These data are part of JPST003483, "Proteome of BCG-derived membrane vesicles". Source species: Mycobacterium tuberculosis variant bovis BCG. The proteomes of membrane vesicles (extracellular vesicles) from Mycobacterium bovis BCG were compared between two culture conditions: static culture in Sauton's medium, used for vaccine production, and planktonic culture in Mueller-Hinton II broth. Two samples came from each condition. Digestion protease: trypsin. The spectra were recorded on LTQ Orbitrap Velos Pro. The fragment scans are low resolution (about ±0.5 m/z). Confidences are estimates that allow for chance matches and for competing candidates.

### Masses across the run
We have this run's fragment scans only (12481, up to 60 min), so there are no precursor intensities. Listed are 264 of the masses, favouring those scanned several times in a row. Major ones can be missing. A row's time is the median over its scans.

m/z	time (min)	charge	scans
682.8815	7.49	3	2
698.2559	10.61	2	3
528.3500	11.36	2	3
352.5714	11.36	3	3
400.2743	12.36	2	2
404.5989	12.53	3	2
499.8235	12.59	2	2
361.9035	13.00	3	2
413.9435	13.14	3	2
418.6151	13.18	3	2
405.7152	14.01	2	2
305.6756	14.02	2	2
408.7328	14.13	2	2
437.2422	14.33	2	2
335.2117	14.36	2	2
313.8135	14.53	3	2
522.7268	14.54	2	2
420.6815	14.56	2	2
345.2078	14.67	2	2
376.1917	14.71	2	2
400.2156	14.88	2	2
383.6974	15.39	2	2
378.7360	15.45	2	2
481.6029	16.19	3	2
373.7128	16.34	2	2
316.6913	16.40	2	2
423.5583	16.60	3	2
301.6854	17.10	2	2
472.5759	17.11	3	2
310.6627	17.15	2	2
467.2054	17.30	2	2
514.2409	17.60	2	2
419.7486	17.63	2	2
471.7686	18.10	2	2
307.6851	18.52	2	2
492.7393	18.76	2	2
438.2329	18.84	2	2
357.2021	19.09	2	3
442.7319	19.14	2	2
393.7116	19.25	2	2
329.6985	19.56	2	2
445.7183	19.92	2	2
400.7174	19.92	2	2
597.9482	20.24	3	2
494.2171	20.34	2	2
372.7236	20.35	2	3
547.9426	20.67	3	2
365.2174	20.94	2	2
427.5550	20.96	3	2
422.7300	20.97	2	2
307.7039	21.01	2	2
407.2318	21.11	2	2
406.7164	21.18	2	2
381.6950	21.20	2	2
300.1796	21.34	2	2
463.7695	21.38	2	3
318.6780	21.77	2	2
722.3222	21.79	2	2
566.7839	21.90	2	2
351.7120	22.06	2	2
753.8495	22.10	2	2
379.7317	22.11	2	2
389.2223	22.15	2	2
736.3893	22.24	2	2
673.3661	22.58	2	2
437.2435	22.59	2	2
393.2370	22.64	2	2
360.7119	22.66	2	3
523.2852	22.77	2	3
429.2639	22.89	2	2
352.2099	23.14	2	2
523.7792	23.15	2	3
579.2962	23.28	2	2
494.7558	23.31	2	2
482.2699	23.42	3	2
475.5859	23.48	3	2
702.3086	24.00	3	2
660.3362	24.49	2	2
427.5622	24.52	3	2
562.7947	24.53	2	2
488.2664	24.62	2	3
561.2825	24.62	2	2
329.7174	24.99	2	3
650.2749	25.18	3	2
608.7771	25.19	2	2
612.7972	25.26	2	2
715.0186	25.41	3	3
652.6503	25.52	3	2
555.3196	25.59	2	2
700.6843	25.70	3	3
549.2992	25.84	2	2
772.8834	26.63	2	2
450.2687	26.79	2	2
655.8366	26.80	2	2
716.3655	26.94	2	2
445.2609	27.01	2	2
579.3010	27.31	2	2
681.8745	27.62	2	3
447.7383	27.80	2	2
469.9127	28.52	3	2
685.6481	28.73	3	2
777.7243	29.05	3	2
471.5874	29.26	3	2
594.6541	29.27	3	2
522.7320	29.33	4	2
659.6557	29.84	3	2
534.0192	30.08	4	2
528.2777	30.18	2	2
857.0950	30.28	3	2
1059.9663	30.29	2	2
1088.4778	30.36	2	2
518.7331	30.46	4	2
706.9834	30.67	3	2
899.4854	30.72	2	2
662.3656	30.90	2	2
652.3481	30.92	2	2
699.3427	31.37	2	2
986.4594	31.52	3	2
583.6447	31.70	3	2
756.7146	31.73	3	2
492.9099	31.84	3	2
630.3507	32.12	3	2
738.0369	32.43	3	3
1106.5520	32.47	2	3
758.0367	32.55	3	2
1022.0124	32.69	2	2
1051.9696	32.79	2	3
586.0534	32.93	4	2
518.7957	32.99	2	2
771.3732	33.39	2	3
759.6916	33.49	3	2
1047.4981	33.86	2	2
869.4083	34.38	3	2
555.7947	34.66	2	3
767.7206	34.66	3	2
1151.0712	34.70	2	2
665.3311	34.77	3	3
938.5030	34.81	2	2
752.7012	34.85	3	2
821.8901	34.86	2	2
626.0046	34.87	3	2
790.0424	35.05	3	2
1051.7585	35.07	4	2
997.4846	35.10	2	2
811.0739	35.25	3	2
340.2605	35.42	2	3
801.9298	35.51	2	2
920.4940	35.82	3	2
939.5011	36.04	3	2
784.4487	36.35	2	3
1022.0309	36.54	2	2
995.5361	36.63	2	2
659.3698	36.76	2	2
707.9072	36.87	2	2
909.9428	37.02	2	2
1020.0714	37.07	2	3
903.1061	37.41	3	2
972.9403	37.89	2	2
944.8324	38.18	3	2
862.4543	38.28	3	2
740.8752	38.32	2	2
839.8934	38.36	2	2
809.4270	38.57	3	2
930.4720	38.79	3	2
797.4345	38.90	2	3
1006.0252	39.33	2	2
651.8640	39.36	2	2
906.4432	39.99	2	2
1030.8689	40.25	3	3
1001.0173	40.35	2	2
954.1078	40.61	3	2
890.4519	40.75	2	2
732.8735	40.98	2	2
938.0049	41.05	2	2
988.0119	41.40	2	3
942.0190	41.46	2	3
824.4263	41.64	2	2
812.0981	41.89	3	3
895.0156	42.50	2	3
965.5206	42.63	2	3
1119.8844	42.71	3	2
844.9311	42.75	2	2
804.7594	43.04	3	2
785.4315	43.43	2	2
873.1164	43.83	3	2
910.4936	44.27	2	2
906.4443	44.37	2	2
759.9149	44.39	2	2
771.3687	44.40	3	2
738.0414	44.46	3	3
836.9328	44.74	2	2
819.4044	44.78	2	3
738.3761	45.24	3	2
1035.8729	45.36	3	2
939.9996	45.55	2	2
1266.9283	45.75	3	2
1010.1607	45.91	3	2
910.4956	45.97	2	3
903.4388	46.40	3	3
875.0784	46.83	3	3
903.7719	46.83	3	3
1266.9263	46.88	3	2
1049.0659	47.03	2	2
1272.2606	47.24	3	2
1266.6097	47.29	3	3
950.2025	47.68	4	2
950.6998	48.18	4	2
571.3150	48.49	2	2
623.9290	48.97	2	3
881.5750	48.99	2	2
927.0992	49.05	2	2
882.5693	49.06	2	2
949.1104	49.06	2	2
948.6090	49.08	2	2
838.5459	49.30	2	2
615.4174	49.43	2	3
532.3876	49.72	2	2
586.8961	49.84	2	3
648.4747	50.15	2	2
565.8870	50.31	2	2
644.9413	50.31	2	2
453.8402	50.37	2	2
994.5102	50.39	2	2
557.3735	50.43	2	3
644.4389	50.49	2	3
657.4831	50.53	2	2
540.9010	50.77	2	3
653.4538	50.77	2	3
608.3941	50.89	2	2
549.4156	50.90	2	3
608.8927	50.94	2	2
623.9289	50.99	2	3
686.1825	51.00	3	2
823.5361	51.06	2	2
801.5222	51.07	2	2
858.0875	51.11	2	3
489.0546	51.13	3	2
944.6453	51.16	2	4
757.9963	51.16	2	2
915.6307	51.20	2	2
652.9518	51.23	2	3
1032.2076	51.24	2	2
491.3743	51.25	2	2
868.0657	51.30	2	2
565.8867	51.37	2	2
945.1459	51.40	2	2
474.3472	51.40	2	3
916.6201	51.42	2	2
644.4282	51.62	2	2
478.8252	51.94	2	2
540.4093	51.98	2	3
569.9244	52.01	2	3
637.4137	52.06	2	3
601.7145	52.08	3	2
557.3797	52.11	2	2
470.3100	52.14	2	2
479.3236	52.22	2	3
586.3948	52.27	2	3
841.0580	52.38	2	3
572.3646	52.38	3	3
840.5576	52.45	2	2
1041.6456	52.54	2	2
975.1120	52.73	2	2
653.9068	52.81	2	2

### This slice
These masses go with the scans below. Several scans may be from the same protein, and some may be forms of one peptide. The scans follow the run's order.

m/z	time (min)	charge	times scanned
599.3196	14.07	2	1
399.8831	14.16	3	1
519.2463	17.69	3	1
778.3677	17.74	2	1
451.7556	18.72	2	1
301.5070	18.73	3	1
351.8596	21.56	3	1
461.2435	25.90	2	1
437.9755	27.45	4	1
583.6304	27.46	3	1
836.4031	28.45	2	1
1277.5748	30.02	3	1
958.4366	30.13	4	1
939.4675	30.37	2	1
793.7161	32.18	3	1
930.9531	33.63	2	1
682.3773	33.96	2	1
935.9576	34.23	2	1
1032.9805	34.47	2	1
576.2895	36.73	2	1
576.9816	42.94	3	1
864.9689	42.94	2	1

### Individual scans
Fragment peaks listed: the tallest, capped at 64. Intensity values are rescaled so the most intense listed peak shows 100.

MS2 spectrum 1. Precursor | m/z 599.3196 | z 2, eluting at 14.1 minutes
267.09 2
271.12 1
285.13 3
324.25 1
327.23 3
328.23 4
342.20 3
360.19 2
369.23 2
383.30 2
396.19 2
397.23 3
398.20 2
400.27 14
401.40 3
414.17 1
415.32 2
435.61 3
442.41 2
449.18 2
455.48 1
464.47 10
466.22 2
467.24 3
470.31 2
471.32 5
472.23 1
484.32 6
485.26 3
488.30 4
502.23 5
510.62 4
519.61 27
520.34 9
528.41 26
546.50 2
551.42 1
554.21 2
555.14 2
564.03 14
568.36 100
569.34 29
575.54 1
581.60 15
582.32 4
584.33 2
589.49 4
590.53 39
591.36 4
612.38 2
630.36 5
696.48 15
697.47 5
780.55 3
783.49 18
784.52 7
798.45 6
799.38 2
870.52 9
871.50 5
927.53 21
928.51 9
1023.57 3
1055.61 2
Putative peptide: AAQGSSKPAPGAR
Match confidence: confident
Interpreted peaks: b4 328.23, b5-H2O 397.23, y4 400.27, y4 13C 401.40, b5 415.32, y10²⁺ 464.47, y5 471.32, y5 13C 472.23, b6-H2O 484.32, b6 502.23, y11²⁺ 528.41, y12²⁺ 564.03, y6 568.36, y6 13C 569.34, precursor-H2O²⁺ 590.53, b7-H2O 612.38, b7 630.36, y7 696.48, y7 13C 697.47, b9-H2O 780.55, y8 783.49, y8 13C 784.52, b9 798.45, b9 13C 799.38, y9 870.52, y9 13C 871.50, y10 927.53, y10 13C 928.51, b12 1023.57

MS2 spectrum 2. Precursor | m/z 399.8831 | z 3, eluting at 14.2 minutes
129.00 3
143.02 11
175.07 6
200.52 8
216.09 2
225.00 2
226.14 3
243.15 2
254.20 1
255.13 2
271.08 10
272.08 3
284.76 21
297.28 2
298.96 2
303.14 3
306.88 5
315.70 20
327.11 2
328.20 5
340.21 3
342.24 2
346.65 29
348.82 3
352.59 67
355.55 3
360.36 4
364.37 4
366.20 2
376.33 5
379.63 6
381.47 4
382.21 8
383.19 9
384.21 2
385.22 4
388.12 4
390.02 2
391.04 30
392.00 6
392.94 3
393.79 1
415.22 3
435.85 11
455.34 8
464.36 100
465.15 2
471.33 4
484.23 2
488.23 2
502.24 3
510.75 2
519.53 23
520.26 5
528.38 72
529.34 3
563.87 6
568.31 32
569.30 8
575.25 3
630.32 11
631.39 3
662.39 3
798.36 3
The same neutral mass as scan 1, in a different charge state and at about the same time. The peaks in common include scan 1's b6, b7, b9, y5, y6, y10²⁺, y11²⁺ and y12²⁺.
Putative peptide: AAQGSSKPAPGAR
Match confidence: confident
Interpreted peaks: b2 143.02, y1 175.07, b3 271.08, y6²⁺ 284.76, y3 303.14, b7²⁺ 315.70, b4 328.20, y11-H2O³⁺ 346.65, y7²⁺ 348.82, y11³⁺ 352.59, y4-H2O 382.21, y4-NH3 or y8-H2O²⁺ 383.19, b9-H2O²⁺ or b9-NH3²⁺ 391.04, b5 415.22, y9²⁺ 435.85, y10²⁺ 464.36, y5 471.33, b6 502.24, y11²⁺ 528.38, y12²⁺ 563.87, y6 568.31, y6 13C 569.30, b7 630.32, b7 13C 631.39, b9 798.36

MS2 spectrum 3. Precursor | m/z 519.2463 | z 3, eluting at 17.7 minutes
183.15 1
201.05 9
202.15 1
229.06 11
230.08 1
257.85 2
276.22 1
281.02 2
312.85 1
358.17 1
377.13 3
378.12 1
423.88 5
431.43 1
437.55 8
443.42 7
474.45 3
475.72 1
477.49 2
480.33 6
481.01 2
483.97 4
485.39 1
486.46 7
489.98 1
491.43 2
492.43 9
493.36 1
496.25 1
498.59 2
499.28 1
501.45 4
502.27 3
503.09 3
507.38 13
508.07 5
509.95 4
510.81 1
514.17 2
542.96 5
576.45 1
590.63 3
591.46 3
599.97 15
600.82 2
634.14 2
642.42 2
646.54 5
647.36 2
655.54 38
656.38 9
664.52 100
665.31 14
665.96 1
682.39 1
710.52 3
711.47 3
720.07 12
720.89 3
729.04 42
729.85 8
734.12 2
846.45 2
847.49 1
Putative peptide: VEENTHGFQHTTR
Match confidence: confident
Interpreted peaks: a2 201.05, b2 229.06, y3 377.13, y7²⁺ 423.88, y8²⁺ 492.43, y9²⁺ 542.96, y10²⁺ 599.97, y11-H2O²⁺ 655.54, y11²⁺ 664.52, y12-H2O²⁺ 720.07, y12²⁺ 729.04, y7 846.45, y7 13C 847.49

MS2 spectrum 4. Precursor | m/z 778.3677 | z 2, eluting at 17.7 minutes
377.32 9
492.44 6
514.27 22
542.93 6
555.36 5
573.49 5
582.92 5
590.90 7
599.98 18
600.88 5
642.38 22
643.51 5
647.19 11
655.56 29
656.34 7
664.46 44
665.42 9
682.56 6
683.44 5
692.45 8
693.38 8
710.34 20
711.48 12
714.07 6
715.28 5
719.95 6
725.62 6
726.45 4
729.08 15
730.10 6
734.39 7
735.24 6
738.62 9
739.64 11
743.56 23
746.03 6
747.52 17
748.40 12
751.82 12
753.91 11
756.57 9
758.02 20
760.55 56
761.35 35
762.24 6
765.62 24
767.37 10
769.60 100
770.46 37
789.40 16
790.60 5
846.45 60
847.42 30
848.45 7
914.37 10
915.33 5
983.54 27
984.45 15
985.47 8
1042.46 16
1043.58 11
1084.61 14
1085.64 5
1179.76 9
The same neutral mass as scan 3, at another charge and at about the same time. The peaks in common include that scan's y3, y7, y8²⁺, y9²⁺, y10²⁺, y11²⁺ and y12²⁺.
Putative peptide: VEENTHGFQHTTR
Match confidence: confident
Interpreted peaks: y3 377.32, y8²⁺ 492.44, y4 514.27, y9²⁺ 542.93, b5-H2O 555.36, y10²⁺ 599.98, y5 642.38, y5 13C 643.51, y11²⁺ 664.46, b6-H2O 692.45, b6 710.34, b6 13C 711.48, y12²⁺ 729.08, b7 767.37, precursor-H2O²⁺ 769.60, y6 789.40, y6 13C 790.60, y7 846.45, y7 13C 847.42, b8 914.37, b8 13C 915.33, y8 983.54, y8 13C 984.45, b9 1042.46, b9 13C 1043.58, y9 1084.61, y9 13C 1085.64

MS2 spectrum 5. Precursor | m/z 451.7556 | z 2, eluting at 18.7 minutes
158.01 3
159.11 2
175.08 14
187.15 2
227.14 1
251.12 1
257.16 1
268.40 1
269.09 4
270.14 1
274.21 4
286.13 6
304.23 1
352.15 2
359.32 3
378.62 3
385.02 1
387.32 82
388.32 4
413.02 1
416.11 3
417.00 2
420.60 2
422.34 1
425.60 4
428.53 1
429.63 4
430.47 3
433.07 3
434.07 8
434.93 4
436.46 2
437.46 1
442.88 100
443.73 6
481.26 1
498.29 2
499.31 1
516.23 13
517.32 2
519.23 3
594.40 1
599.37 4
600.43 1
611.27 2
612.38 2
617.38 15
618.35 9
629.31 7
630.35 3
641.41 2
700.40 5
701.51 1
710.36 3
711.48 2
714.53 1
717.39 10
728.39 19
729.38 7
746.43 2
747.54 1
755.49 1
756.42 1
Putative peptide: ERTELVR
Match confidence: confident
Interpreted peaks: y1-NH3 158.01, y1 175.08, b2-NH3 269.09, y2 274.21, b2 286.13, a3 359.32, y3 or y6²⁺ 387.32, precursor-H2O²⁺ 442.88, b4 or y4 516.23, y5-H2O 599.37, y5-H2O 13C 600.43, b5-H2O 611.27, y5 617.38, b5 629.31, b5 13C 630.35, a6 700.40, b6-H2O 710.36, b6 728.39, b6 13C 729.38

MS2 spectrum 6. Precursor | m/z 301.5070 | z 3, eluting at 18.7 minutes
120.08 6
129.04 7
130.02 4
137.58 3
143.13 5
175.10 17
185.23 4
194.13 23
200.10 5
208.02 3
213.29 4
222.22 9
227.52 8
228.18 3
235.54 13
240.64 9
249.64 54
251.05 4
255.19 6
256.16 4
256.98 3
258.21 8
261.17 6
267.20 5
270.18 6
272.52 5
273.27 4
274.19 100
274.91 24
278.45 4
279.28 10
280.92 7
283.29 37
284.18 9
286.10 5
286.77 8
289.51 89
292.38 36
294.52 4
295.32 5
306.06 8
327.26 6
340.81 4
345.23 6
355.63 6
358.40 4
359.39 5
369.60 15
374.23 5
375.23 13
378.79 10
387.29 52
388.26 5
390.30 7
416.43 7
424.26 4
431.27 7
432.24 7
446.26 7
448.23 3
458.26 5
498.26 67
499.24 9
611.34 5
Same neutral mass as scan 5, in a different charge state and at about the same time. Recurring here: that scan's b2, y1 and y2.
Putative peptide: ERTELVR
Match confidence: fairly confident
Interpreted peaks: y1 175.10, b3²⁺ or y3²⁺ 194.13, b4-H2O²⁺ or y4-H2O²⁺ 249.64, a2 258.21, y2 274.19, b2 286.10, y3 or b3 387.29

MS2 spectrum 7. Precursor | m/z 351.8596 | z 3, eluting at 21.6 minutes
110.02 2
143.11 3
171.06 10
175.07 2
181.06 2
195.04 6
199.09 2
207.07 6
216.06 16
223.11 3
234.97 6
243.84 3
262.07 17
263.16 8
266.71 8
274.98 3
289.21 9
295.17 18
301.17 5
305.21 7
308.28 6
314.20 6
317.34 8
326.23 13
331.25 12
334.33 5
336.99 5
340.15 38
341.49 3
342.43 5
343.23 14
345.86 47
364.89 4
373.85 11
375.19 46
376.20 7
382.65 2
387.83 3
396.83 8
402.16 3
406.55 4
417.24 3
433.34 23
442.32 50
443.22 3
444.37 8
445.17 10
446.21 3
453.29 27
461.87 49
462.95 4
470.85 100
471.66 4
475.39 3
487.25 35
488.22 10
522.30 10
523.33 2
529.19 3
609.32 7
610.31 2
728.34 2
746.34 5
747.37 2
Putative peptide: LGHHSFLSR
Match confidence: confident
Interpreted peaks: imm H 110.02, a2 143.11, b2 171.06, y1 175.07, b4²⁺ 223.11, y2 262.07, b5²⁺ 266.71, y7³⁺ 295.17, y5²⁺ 305.21, b6-H2O²⁺ 331.25, b6²⁺ 340.15, precursor-H2O³⁺ 345.86, y6²⁺ 373.85, y3 375.19, y3 13C 376.20, b7²⁺ 396.83, y7-H2O²⁺ 433.34, y7²⁺ 442.32, b4 445.17, b4 13C 446.21, y8-H2O²⁺ 461.87, y8²⁺ 470.85, y4 522.30, y4 13C 523.33, y5 609.32, y5 13C 610.31, y6-H2O 728.34, y6 746.34, y6 13C 747.37

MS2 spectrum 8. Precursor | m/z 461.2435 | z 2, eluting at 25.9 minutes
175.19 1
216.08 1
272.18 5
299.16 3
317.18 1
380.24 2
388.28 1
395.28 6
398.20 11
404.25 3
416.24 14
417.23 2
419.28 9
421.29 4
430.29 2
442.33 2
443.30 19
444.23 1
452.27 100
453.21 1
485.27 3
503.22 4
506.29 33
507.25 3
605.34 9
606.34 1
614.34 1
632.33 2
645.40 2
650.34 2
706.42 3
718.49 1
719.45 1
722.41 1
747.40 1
Putative peptide: GGTTVSFPR
Match confidence: confident
Interpreted peaks: y2 272.18, b4-H2O 299.16, b4 317.18, y7-H2O²⁺ 395.28, b5-H2O 398.20, y7²⁺ 404.25, b5 416.24, b5 13C 417.23, y3 419.28, precursor-H2O²⁺ 452.27, b6-H2O 485.27, b6 503.22, y4 506.29, y4 13C 507.25, y5 605.34, y5 13C 606.34, b7-H2O 632.33, b7 650.34, y6 706.42, b8 747.40

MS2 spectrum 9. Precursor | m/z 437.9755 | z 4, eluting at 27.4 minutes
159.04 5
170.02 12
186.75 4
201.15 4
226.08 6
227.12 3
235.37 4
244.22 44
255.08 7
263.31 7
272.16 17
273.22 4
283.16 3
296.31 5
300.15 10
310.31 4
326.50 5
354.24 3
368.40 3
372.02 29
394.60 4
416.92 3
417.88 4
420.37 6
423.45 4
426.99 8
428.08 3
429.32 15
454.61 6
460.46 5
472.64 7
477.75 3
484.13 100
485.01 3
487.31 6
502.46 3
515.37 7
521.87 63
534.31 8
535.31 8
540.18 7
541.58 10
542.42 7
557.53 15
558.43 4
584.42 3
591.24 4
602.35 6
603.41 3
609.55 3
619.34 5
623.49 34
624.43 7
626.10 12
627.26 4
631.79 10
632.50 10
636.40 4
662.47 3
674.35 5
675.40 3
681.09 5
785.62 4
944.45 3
Putative peptide: WLAQHPEVWDDKPK
Match confidence: confident
Interpreted peaks: y2 244.22, a2 272.16, b2 300.15, y9³⁺ or y3 372.02, y12³⁺ 484.13, y4 487.31, y13³⁺ 521.87, y9²⁺ 557.53, y5 602.35, y5 13C 603.41, y10²⁺ 626.10, b10²⁺ 631.79, b5 636.40

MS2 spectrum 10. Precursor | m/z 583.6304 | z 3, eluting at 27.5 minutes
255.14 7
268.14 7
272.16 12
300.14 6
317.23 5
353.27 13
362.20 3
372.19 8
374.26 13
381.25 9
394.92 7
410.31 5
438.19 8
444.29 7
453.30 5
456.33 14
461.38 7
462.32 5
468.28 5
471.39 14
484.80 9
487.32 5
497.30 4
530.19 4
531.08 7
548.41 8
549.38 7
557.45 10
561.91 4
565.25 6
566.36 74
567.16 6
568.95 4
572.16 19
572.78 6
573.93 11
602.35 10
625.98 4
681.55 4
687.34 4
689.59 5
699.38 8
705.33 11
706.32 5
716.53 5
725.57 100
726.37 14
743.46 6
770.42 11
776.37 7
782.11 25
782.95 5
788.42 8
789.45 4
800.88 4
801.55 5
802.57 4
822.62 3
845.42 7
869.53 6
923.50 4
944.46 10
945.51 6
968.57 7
The same neutral mass as scan 9, in a different charge state and at about the same time. Recurring here: scan 9's b2, y4, y5, y9²⁺ and y10²⁺.
Putative peptide: WLAQHPEVWDDKPK
Match confidence: confident
Interpreted peaks: a2 272.16, b2 300.14, b3-H2O 353.27, y7²⁺ 444.29, a4 471.39, y4 487.32, y9²⁺ 557.45, y5 602.35, y10²⁺ 625.98, a6 705.33, y12²⁺ 725.57, y6-H2O 770.42, y13²⁺ 782.11, y6 788.42, y6 13C 789.45, b8-NH3 944.46, b8-NH3 13C 945.51

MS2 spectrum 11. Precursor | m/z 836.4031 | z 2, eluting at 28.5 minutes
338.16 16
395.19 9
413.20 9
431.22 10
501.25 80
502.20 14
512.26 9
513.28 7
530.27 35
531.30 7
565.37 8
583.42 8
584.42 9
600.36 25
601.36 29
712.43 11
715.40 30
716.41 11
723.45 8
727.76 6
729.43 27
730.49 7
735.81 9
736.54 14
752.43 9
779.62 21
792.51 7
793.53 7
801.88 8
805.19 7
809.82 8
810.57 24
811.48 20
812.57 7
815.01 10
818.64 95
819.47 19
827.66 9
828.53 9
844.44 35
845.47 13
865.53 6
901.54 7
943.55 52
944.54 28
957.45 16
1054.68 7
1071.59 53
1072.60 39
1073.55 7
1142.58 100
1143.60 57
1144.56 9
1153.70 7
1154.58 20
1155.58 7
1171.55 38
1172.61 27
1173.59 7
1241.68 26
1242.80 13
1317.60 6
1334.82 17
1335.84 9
Putative peptide: [Carbamidomethyl]-GSTQVAQVEDVYYR
Match confidence: tentative
Interpreted peaks: y2 338.16, b4-H2O 413.20, b4 431.22, y3 501.25, y3 13C 502.20, b5-H2O 512.26, b5 530.27, b5 13C 531.30, b6-NH3 584.42, y4 600.36, b6 601.36, b7-NH3 712.43, y5 715.40, y5 13C 716.41, b7 729.43, b7 13C 730.49, y13²⁺ 779.62, precursor-H2O²⁺ 827.66, y6 844.44, y6 13C 845.47, y7 943.55, y7 13C 944.54, b9 957.45, y8 1071.59, y9 1142.58, y9 13C 1143.60, b11-H2O 1153.70, b11-NH3 1154.58, b11-NH3 13C 1155.58, b11 1171.55, b11 13C 1172.61, y10 1241.68, y10 13C 1242.80, b12-NH3 1317.60, b12 1334.82, b12 13C 1335.84

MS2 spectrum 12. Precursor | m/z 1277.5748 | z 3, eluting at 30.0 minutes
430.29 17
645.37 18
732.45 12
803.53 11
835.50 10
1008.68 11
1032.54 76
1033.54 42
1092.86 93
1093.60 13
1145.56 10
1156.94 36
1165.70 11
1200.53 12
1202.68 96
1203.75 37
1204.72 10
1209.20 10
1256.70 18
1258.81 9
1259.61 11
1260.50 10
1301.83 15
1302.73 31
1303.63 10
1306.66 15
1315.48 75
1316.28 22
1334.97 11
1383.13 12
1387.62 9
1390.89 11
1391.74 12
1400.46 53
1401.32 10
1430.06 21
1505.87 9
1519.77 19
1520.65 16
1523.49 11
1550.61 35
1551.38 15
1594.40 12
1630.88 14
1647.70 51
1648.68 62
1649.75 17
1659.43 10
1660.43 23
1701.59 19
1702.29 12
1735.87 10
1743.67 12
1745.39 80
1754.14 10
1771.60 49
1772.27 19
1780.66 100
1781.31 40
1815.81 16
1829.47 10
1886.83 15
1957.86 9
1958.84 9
Putative peptide: NSGSPAGSEDASTDGGEQPAAADEQSLVGITQASSQSAPR
Match confidence: fairly confident
Interpreted peaks: y4 430.29, y6 645.37, y7 732.45, y8 803.53, y20²⁺ 1008.68, y10 1032.54, y10 13C 1033.54, y22²⁺ 1092.86, y11 1145.56, y23²⁺ 1156.94, b25²⁺ 1165.70, y12 1202.68, y12 13C 1203.75, b26²⁺ 1209.20, b27-H2O²⁺ 1256.70, b14-NH3 1259.61, b14-NH3 13C 1260.50, y13 1301.83, b28²⁺ or b15-H2O 1315.48, b30²⁺ 1400.46, y29²⁺ 1430.06, b32-H2O²⁺ 1505.87, b17 1519.77, b17 13C 1520.65, b33²⁺ 1550.61, y33²⁺ 1630.88, b18 1647.70, b18 13C 1648.68, y34²⁺ 1659.43, b36²⁺ 1701.59, b37-H2O²⁺ 1735.87, y36²⁺ 1743.67, b38-H2O²⁺ 1771.60, b38²⁺ 1780.66, b20 1815.81, b21 1886.83, b22 1957.86, b22 13C 1958.84

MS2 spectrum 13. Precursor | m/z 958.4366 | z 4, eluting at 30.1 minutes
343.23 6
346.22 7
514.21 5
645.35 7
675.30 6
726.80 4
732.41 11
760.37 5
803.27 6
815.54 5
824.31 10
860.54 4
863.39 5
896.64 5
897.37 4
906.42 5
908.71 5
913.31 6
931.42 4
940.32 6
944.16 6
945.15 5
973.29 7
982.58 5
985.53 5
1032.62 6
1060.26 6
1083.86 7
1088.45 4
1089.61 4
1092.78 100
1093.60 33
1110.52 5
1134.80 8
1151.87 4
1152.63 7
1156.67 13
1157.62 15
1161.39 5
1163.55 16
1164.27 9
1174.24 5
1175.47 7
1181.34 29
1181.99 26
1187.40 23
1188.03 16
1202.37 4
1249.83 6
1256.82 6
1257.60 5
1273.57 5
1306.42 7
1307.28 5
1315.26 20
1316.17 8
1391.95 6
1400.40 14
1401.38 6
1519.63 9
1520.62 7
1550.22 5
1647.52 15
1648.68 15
Same neutral mass as scan 12, at another charge and at about the same time. The peaks in common include scan 12's b17, b18, b30²⁺, b33²⁺, y6, y7, y10 and y22²⁺.
Putative peptide: NSGSPAGSEDASTDGGEQPAAADEQSLVGITQASSQSAPR
Match confidence: fairly confident
Interpreted peaks: y3 343.23, b4 346.22, b6 514.21, y6 645.35, y7 732.41, y16²⁺ 815.54, b18²⁺ 824.31, y9 931.42, b21²⁺ 944.16, y10 1032.62, y22²⁺ 1092.78, y23²⁺ or b25-H2O²⁺ 1156.67, b13 1161.39, y25²⁺ 1249.83, b28²⁺ 1315.26, b30²⁺ 1400.40, b17 1519.63, b17 13C 1520.62, b33²⁺ 1550.22, b18 1647.52, b18 13C 1648.68

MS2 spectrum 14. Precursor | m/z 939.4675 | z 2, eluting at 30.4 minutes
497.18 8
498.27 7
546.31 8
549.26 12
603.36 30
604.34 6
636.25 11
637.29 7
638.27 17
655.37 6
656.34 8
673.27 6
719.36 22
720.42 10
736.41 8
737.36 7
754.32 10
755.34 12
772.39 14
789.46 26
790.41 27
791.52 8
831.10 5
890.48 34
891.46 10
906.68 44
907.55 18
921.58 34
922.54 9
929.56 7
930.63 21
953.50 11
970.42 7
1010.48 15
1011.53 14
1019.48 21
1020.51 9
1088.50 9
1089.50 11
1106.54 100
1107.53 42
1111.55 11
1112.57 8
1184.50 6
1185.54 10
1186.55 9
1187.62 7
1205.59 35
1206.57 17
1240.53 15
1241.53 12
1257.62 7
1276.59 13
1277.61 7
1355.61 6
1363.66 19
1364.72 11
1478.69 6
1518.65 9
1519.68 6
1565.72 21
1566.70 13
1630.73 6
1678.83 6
Putative peptide: QAISDSAVSETWGGQITK
Match confidence: confident
Interpreted peaks: b5-H2O 497.18, y5 546.31, y6 603.36, y6 13C 604.34, b7-H2O 655.37, b7-NH3 656.34, b7 673.27, b8-H2O 754.32, b8-NH3 755.34, b8 772.39, y7 789.46, y8 890.48, y8 13C 891.46, precursor-H2O²⁺ 930.63, b10-H2O 970.42, y9 1019.48, y9 13C 1020.51, y10-H2O 1088.50, b11 1089.50, y10 1106.54, y10 13C 1107.53, y11 1205.59, y11 13C 1206.57, b12-H2O 1257.62, y12 1276.59, y12 13C 1277.61, y13 1363.66, y13 13C 1364.72, y14 1478.69, y15 1565.72, y15 13C 1566.70, b16 1630.73, y16 1678.83

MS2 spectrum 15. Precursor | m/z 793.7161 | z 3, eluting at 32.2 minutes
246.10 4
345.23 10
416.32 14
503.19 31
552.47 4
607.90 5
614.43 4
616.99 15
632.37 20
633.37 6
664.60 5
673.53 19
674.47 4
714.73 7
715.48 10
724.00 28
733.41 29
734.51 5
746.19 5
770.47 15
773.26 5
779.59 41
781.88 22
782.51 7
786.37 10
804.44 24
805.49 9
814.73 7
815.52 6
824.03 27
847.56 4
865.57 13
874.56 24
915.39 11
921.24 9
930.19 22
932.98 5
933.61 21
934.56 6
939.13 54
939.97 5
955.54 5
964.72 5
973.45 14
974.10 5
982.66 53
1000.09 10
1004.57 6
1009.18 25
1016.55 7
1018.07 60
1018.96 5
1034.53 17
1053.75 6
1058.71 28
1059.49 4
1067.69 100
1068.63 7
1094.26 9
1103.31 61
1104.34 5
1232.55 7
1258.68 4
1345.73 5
Putative peptide: TGRDDEATSAVELTEATESAVAR
Match confidence: confident
Interpreted peaks: y2 246.10, y3 345.23, y4 416.32, y5 or b10²⁺ 503.19, b11²⁺ 552.47, b12-H2O²⁺ 607.90, y6-H2O 614.43, b12²⁺ 616.99, y6 632.37, y6 13C 633.37, b13²⁺ 673.53, y14²⁺ or b14²⁺ 724.00, y7 733.41, y7 13C 734.51, b15-H2O²⁺ 779.59, y8-H2O 786.37, y8 804.44, y8 13C 805.49, b16²⁺ 824.03, b17-H2O²⁺ 865.57, b17²⁺ 874.56, b9-H2O or y9-H2O 915.39, b18-H2O²⁺ 930.19, y9 933.61, y9 13C 934.56, b18²⁺ 939.13, b19-H2O²⁺ 973.45, b19²⁺ 982.66, b10 1004.57, b20-H2O²⁺ 1009.18, y10-H2O 1016.55, b20²⁺ 1018.07, y10 1034.53, b21-H2O²⁺ 1058.71, b21²⁺ 1067.69, b22-H2O²⁺ 1094.26, b22²⁺ 1103.31, b12 1232.55, y12-H2O 1258.68, b13 1345.73

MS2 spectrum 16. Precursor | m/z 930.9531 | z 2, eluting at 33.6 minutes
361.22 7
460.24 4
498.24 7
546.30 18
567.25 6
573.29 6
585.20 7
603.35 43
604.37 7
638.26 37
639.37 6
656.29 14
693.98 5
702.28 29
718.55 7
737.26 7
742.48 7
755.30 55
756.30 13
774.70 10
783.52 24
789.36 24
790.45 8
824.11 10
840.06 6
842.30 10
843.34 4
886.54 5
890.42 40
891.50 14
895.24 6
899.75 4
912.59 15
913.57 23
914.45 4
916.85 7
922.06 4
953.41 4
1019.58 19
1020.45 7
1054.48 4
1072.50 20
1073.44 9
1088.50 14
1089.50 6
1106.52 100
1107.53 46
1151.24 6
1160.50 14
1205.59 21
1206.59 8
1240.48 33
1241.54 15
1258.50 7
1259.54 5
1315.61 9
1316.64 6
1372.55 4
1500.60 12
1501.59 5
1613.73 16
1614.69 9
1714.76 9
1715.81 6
Compared with scan 14, this peptide measures about 17.03 Da lighter. The peaks in common include scan 14's y5, y6, y7, y8, y9, y10 and y11. Shifted by that mass: scan 14's b7 to 656.29, b8 to 755.30, b11 to 1072.50, b16 to 1613.73.
Putative peptide: [Gln->pyro-Glu]-QAISDSAVSETWGGQITK
Match confidence: confident
Interpreted peaks: y3 361.22, b5 498.24, y5 546.30, b6-H2O 567.25, b6 585.20, y6 603.35, y6 13C 604.37, b7-H2O 638.26, b7 656.29, b8-H2O 737.26, b8 755.30, b8 13C 756.30, y15²⁺ 783.52, y7 789.36, y7 13C 790.45, y16²⁺ 840.06, b9 842.30, b9 13C 843.34, y8 890.42, y8 13C 891.50, precursor-H2O²⁺ 922.06, b10-H2O 953.41, y9 1019.58, y9 13C 1020.45, b11-H2O 1054.48, b11 1072.50, b11 13C 1073.44, y10-H2O 1088.50, y10 1106.52, y10 13C 1107.53, y11 1205.59, y11 13C 1206.59, b12-H2O 1240.48, b12 1258.50, b13 1315.61, b13 13C 1316.64, b14 1372.55, b15 1500.60, b15 13C 1501.59, b16 1613.73, b16 13C 1614.69, b17 1714.76, b17 13C 1715.81

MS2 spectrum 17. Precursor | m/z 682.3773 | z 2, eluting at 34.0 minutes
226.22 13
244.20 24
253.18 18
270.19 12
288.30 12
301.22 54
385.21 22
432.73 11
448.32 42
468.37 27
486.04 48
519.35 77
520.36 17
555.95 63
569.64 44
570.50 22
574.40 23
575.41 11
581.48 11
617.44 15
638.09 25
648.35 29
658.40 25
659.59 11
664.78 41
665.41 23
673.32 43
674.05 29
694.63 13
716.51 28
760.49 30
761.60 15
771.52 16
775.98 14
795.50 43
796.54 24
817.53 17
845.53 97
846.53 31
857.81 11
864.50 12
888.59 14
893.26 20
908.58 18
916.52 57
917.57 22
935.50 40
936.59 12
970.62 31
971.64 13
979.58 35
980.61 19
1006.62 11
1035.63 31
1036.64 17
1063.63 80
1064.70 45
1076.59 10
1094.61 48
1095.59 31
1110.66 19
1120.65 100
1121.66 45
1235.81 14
Putative peptide: LRDALFEAFGPK
Match confidence: confident
Interpreted peaks: y2-H2O 226.22, y2 244.20, b2-NH3 253.18, b2 270.19, y3 301.22, b3 385.21, y4 448.32, y5 519.35, y5 13C 520.36, y6 648.35, precursor-H2O²⁺ 673.32, b6 716.51, y7 795.50, y7 13C 796.54, a7 817.53, b7 845.53, b7 13C 846.53, a8 888.59, y8 908.58, b8 916.52, b8 13C 917.57, y9 979.58, y9 13C 980.61, b9 1063.63, b9 13C 1064.70, y10-H2O 1076.59, y10 1094.61, y10 13C 1095.59, b10 1120.65, b10 13C 1121.66

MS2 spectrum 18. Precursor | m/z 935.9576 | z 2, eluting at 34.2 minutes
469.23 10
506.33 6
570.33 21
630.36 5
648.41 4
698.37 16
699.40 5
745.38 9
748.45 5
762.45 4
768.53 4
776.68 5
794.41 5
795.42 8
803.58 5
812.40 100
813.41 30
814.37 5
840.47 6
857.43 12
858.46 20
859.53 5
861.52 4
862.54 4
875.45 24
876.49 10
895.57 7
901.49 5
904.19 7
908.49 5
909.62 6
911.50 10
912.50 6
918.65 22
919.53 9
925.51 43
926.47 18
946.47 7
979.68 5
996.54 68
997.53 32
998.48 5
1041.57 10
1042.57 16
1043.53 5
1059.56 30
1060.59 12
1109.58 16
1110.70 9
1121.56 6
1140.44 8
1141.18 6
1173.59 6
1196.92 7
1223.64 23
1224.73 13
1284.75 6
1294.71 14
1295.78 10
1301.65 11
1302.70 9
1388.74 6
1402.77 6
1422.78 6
Putative peptide: TFAEQANLAINQTFM[Oxidation]R
Match confidence: confident
Interpreted peaks: y3 469.23, y4 570.33, b6-H2O 630.36, b6 648.41, y5 698.37, y5 13C 699.40, b7-NH3 745.38, b7 762.45, y6-H2O 794.41, y6-NH3 795.42, y6 812.40, y6 13C 813.41, b8-H2O 857.43, b8-NH3 858.46, b8-NH3 13C 859.53, b8 875.45, b8 13C 876.49, y7-NH3 908.49, y7 925.51, y7 13C 926.47, b9 946.47, y8 996.54, y8 13C 997.53, b10-H2O 1041.57, b10-NH3 1042.57, b10-NH3 13C 1043.53, b10 1059.56, b10 13C 1060.59, y9 1109.58, y9 13C 1110.70, b11 1173.59, y10 1223.64, y10 13C 1224.73, b12-NH3 1284.75, y11 1294.71, y11 13C 1295.78, b12 1301.65, b12 13C 1302.70, b13 1402.77, y12 1422.78

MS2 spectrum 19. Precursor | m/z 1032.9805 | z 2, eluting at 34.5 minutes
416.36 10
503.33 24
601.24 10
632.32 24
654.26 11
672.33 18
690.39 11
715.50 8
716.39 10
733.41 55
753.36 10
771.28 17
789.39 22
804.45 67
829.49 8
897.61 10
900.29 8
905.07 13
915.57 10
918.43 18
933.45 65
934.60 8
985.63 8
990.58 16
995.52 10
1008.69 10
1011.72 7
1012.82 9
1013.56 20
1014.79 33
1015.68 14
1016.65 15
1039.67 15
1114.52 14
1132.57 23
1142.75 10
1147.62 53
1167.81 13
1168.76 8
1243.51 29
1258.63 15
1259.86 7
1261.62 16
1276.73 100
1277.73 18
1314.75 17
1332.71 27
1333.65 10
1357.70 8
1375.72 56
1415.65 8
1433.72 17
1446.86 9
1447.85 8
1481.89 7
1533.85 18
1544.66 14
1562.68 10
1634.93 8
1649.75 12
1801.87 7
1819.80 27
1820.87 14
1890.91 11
Compared with scan 15, this peptide measures about 314.18 Da lighter. Shared peaks include scan 15's y4, y6, y7, y8 and y9. Shifted by that mass: that scan's b10 to 690.39 (b7 here), b12 to 918.43 (b9 here).
Putative peptide: DDEATSAVELTEATESAVAR
Match confidence: confident
Interpreted peaks: y4 416.36, y5 503.33, b6-H2O 601.24, y6 632.32, b7-H2O 672.33, b7 690.39, y7-H2O 715.50, y7-NH3 716.39, y7 733.41, b8-H2O 771.28, b8 789.39, y8 804.45, y9-H2O 915.57, b9 918.43, y9 933.45, y9 13C 934.60, b10-H2O 1013.56, b11-H2O 1114.52, b11 1132.57, y11 1147.62, b12-H2O 1243.51, y12-H2O 1258.63, b12 1261.62, y12 1276.73, y12 13C 1277.73, b13 1332.71, b13 13C 1333.65, y13-H2O 1357.70, y13 1375.72, b14-H2O 1415.65, b14 1433.72, y14 1446.86, y14 13C 1447.85, y15 1533.85, b15-H2O 1544.66, b15 1562.68, y16 1634.93, b16 1649.75, b18-H2O 1801.87, b18 1819.80, b18 13C 1820.87, b19 1890.91

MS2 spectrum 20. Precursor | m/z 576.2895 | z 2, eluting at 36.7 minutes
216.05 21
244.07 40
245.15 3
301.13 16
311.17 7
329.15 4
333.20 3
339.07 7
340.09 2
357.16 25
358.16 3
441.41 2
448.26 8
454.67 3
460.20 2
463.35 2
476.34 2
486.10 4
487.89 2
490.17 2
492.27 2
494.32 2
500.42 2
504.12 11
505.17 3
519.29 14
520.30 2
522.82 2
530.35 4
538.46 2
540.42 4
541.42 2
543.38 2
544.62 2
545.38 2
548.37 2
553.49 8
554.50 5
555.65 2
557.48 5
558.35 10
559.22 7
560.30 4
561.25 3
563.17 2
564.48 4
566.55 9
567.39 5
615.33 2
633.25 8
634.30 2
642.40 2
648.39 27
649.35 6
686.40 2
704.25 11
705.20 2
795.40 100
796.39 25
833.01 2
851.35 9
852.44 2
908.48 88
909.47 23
Relative to scan 17, the neutral mass is about 212.18 Da lighter. Shared peaks include that scan's y3, y4, y5, y6, y7 and y8. Moved by the same mass: scan 17's b6 to 504.12 (b4 here), b7 to 633.25 (b5 here), b8 to 704.25 (b6 here), b9 to 851.35 (b7 here).
Putative peptide: [Carbamidomethyl]-DALFEAFGPK
Match confidence: tentative
Lower-ranked matches: D[Carbamidomethyl]ALFEAFGPK [doubtful]
Interpreted peaks, assuming the first: a2 216.05, b2 or y2 244.07, y3 301.13, a3 329.15, b3-H2O 339.07, b3 357.16, b3 13C 358.16, y4 448.26, b4 504.12, b4 13C 505.17, y5 519.29, y5 13C 520.30, b5-H2O 615.33, b5 633.25, b5 13C 634.30, y6 648.39, y6 13C 649.35, b6 704.25, b6 13C 705.20, y7 795.40, y7 13C 796.39, b7 851.35, b7 13C 852.44, y8 908.48, y8 13C 909.47

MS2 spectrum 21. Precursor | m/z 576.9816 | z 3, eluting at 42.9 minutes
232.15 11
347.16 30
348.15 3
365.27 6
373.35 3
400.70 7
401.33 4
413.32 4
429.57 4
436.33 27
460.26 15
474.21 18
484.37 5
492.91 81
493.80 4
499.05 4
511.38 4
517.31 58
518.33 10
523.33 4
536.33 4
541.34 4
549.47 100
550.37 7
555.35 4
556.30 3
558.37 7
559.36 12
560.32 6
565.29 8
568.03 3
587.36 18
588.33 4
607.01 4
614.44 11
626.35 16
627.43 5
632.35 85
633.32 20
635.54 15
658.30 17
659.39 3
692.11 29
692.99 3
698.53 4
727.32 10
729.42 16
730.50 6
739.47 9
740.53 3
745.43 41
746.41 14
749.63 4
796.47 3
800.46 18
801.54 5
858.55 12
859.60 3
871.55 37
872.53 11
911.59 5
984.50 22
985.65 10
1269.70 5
Putative peptide: AAM[Oxidation]ALIAAAAILDGLDGR
Match confidence: confident
Interpreted peaks: y2 232.15, y3 347.16, y7²⁺ 373.35, b9²⁺ 400.70, b10²⁺ 436.33, y4 460.26, b5 474.21, b11²⁺ 492.91, y5 517.31, y5 13C 518.33, y11²⁺ 536.33, b12²⁺ 549.47, a6 559.36, b6 587.36, b6 13C 588.33, b13²⁺ 607.01, b14-H2O²⁺ 626.35, y6 632.35, y6 13C 633.32, b14²⁺ 635.54, b7 658.30, b7 13C 659.39, b15²⁺ 692.11, y7-H2O 727.32, b8 729.42, b8 13C 730.50, y7 745.43, y7 13C 746.41, b16²⁺ 749.63, b9 800.46, b9 13C 801.54, y8 858.55, y8 13C 859.60, b10 871.55, b10 13C 872.53, b11 984.50, b11 13C 985.65, b14 1269.70

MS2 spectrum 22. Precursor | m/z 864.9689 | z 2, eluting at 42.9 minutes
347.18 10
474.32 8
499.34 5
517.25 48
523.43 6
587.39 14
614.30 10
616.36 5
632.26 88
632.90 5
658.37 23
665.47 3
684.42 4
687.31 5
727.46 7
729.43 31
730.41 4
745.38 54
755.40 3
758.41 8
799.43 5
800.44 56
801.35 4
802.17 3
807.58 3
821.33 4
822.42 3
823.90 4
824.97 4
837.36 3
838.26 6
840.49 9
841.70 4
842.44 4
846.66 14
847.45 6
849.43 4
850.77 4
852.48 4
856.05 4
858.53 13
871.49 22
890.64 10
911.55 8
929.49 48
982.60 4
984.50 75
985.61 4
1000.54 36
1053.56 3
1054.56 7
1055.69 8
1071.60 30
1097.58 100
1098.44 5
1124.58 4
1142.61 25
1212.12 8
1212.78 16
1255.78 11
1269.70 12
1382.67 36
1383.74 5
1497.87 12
Same neutral mass as scan 21, in a different charge state and at about the same time. Shared peaks include scan 21's b10, b11, b14, y3, y5, y6, y7 and y8.
Putative peptide: AAM[Oxidation]ALIAAAAILDGLDGR
Match confidence: confident
Interpreted peaks: y3 347.18, b5 474.32, y5-H2O 499.34, y5 517.25, b6 587.39, y6-H2O 614.30, y6 632.26, b7 658.37, y7-H2O 727.46, b8 729.43, b8 13C 730.41, y7 745.38, b9 800.44, b9 13C 801.35, y8-H2O 840.49, precursor-H2O²⁺ 856.05, y8 858.53, b10 871.49, y9-H2O 911.55, y9 929.49, y10-H2O 982.60, b11 984.50, b11 13C 985.61, y10 1000.54, y11-H2O 1053.56, y11-NH3 1054.56, y11 1071.60, b12 1097.58, b12 13C 1098.44, y12-H2O 1124.58, y12 1142.61, b13 1212.78, y13 1255.78, b14 1269.70, b15 1382.67, b15 13C 1383.74, b16 1497.87

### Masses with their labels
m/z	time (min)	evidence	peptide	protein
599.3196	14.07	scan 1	AAQGSSKPAPGAR	secF
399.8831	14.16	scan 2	AAQGSSKPAPGAR	secF
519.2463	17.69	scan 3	VEENTHGFQHTTR	secF
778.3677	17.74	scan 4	VEENTHGFQHTTR	secF
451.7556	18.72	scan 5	ERTELVR	secF
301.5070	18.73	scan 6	ERTELVR	secF
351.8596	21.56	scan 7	LGHHSFLSR	secF
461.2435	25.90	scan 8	GGTTVSFPR	secF
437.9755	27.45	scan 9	WLAQHPEVWDDKPK	pssA
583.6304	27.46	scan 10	WLAQHPEVWDDKPK	pssA
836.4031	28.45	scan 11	[Carbamidomethyl]-GSTQVAQVEDVYYR (uncertain)	secF, if the peptide is right
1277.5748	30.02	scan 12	NSGSPAGSEDASTDGGEQPAAADEQSLVGITQASSQSAPR	secF
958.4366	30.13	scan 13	NSGSPAGSEDASTDGGEQPAAADEQSLVGITQASSQSAPR	secF
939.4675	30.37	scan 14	QAISDSAVSETWGGQITK	secF
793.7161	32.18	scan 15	TGRDDEATSAVELTEATESAVAR	secF
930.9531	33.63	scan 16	[Gln->pyro-Glu]-QAISDSAVSETWGGQITK	secF
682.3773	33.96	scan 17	LRDALFEAFGPK	secF
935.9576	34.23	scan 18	TFAEQANLAINQTFM[Oxidation]R	secF
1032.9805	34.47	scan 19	DDEATSAVELTEATESAVAR	secF
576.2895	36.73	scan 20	[Carbamidomethyl]-DALFEAFGPK (site uncertain)	secF
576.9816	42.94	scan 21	AAM[Oxidation]ALIAAAAILDGLDGR	pssA
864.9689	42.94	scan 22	AAM[Oxidation]ALIAAAAILDGLDGR	pssA

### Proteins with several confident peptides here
- Scans 1, 2, 3, 4, 5, 6, 7, 8, 12, 13, 14, 15, 16, 17, 18, 19 and 20: 12 peptides of Protein translocase subunit SecF (secF, P9WGN9). These scans cover residues 7-29, 42-50, 95-103, 152-163, 172-189, 266-278, 280-295, 354-360 and 371-423 of its 442 residues. Scan 11 may belong here too.
- Scans 9, 10, 21 and 22: 2 peptides of CDP-diacylglycerol--serine O-phosphatidyltransferase (pssA, P9WPG1). These scans cover residues 42-59 and 242-255 of its 286 residues.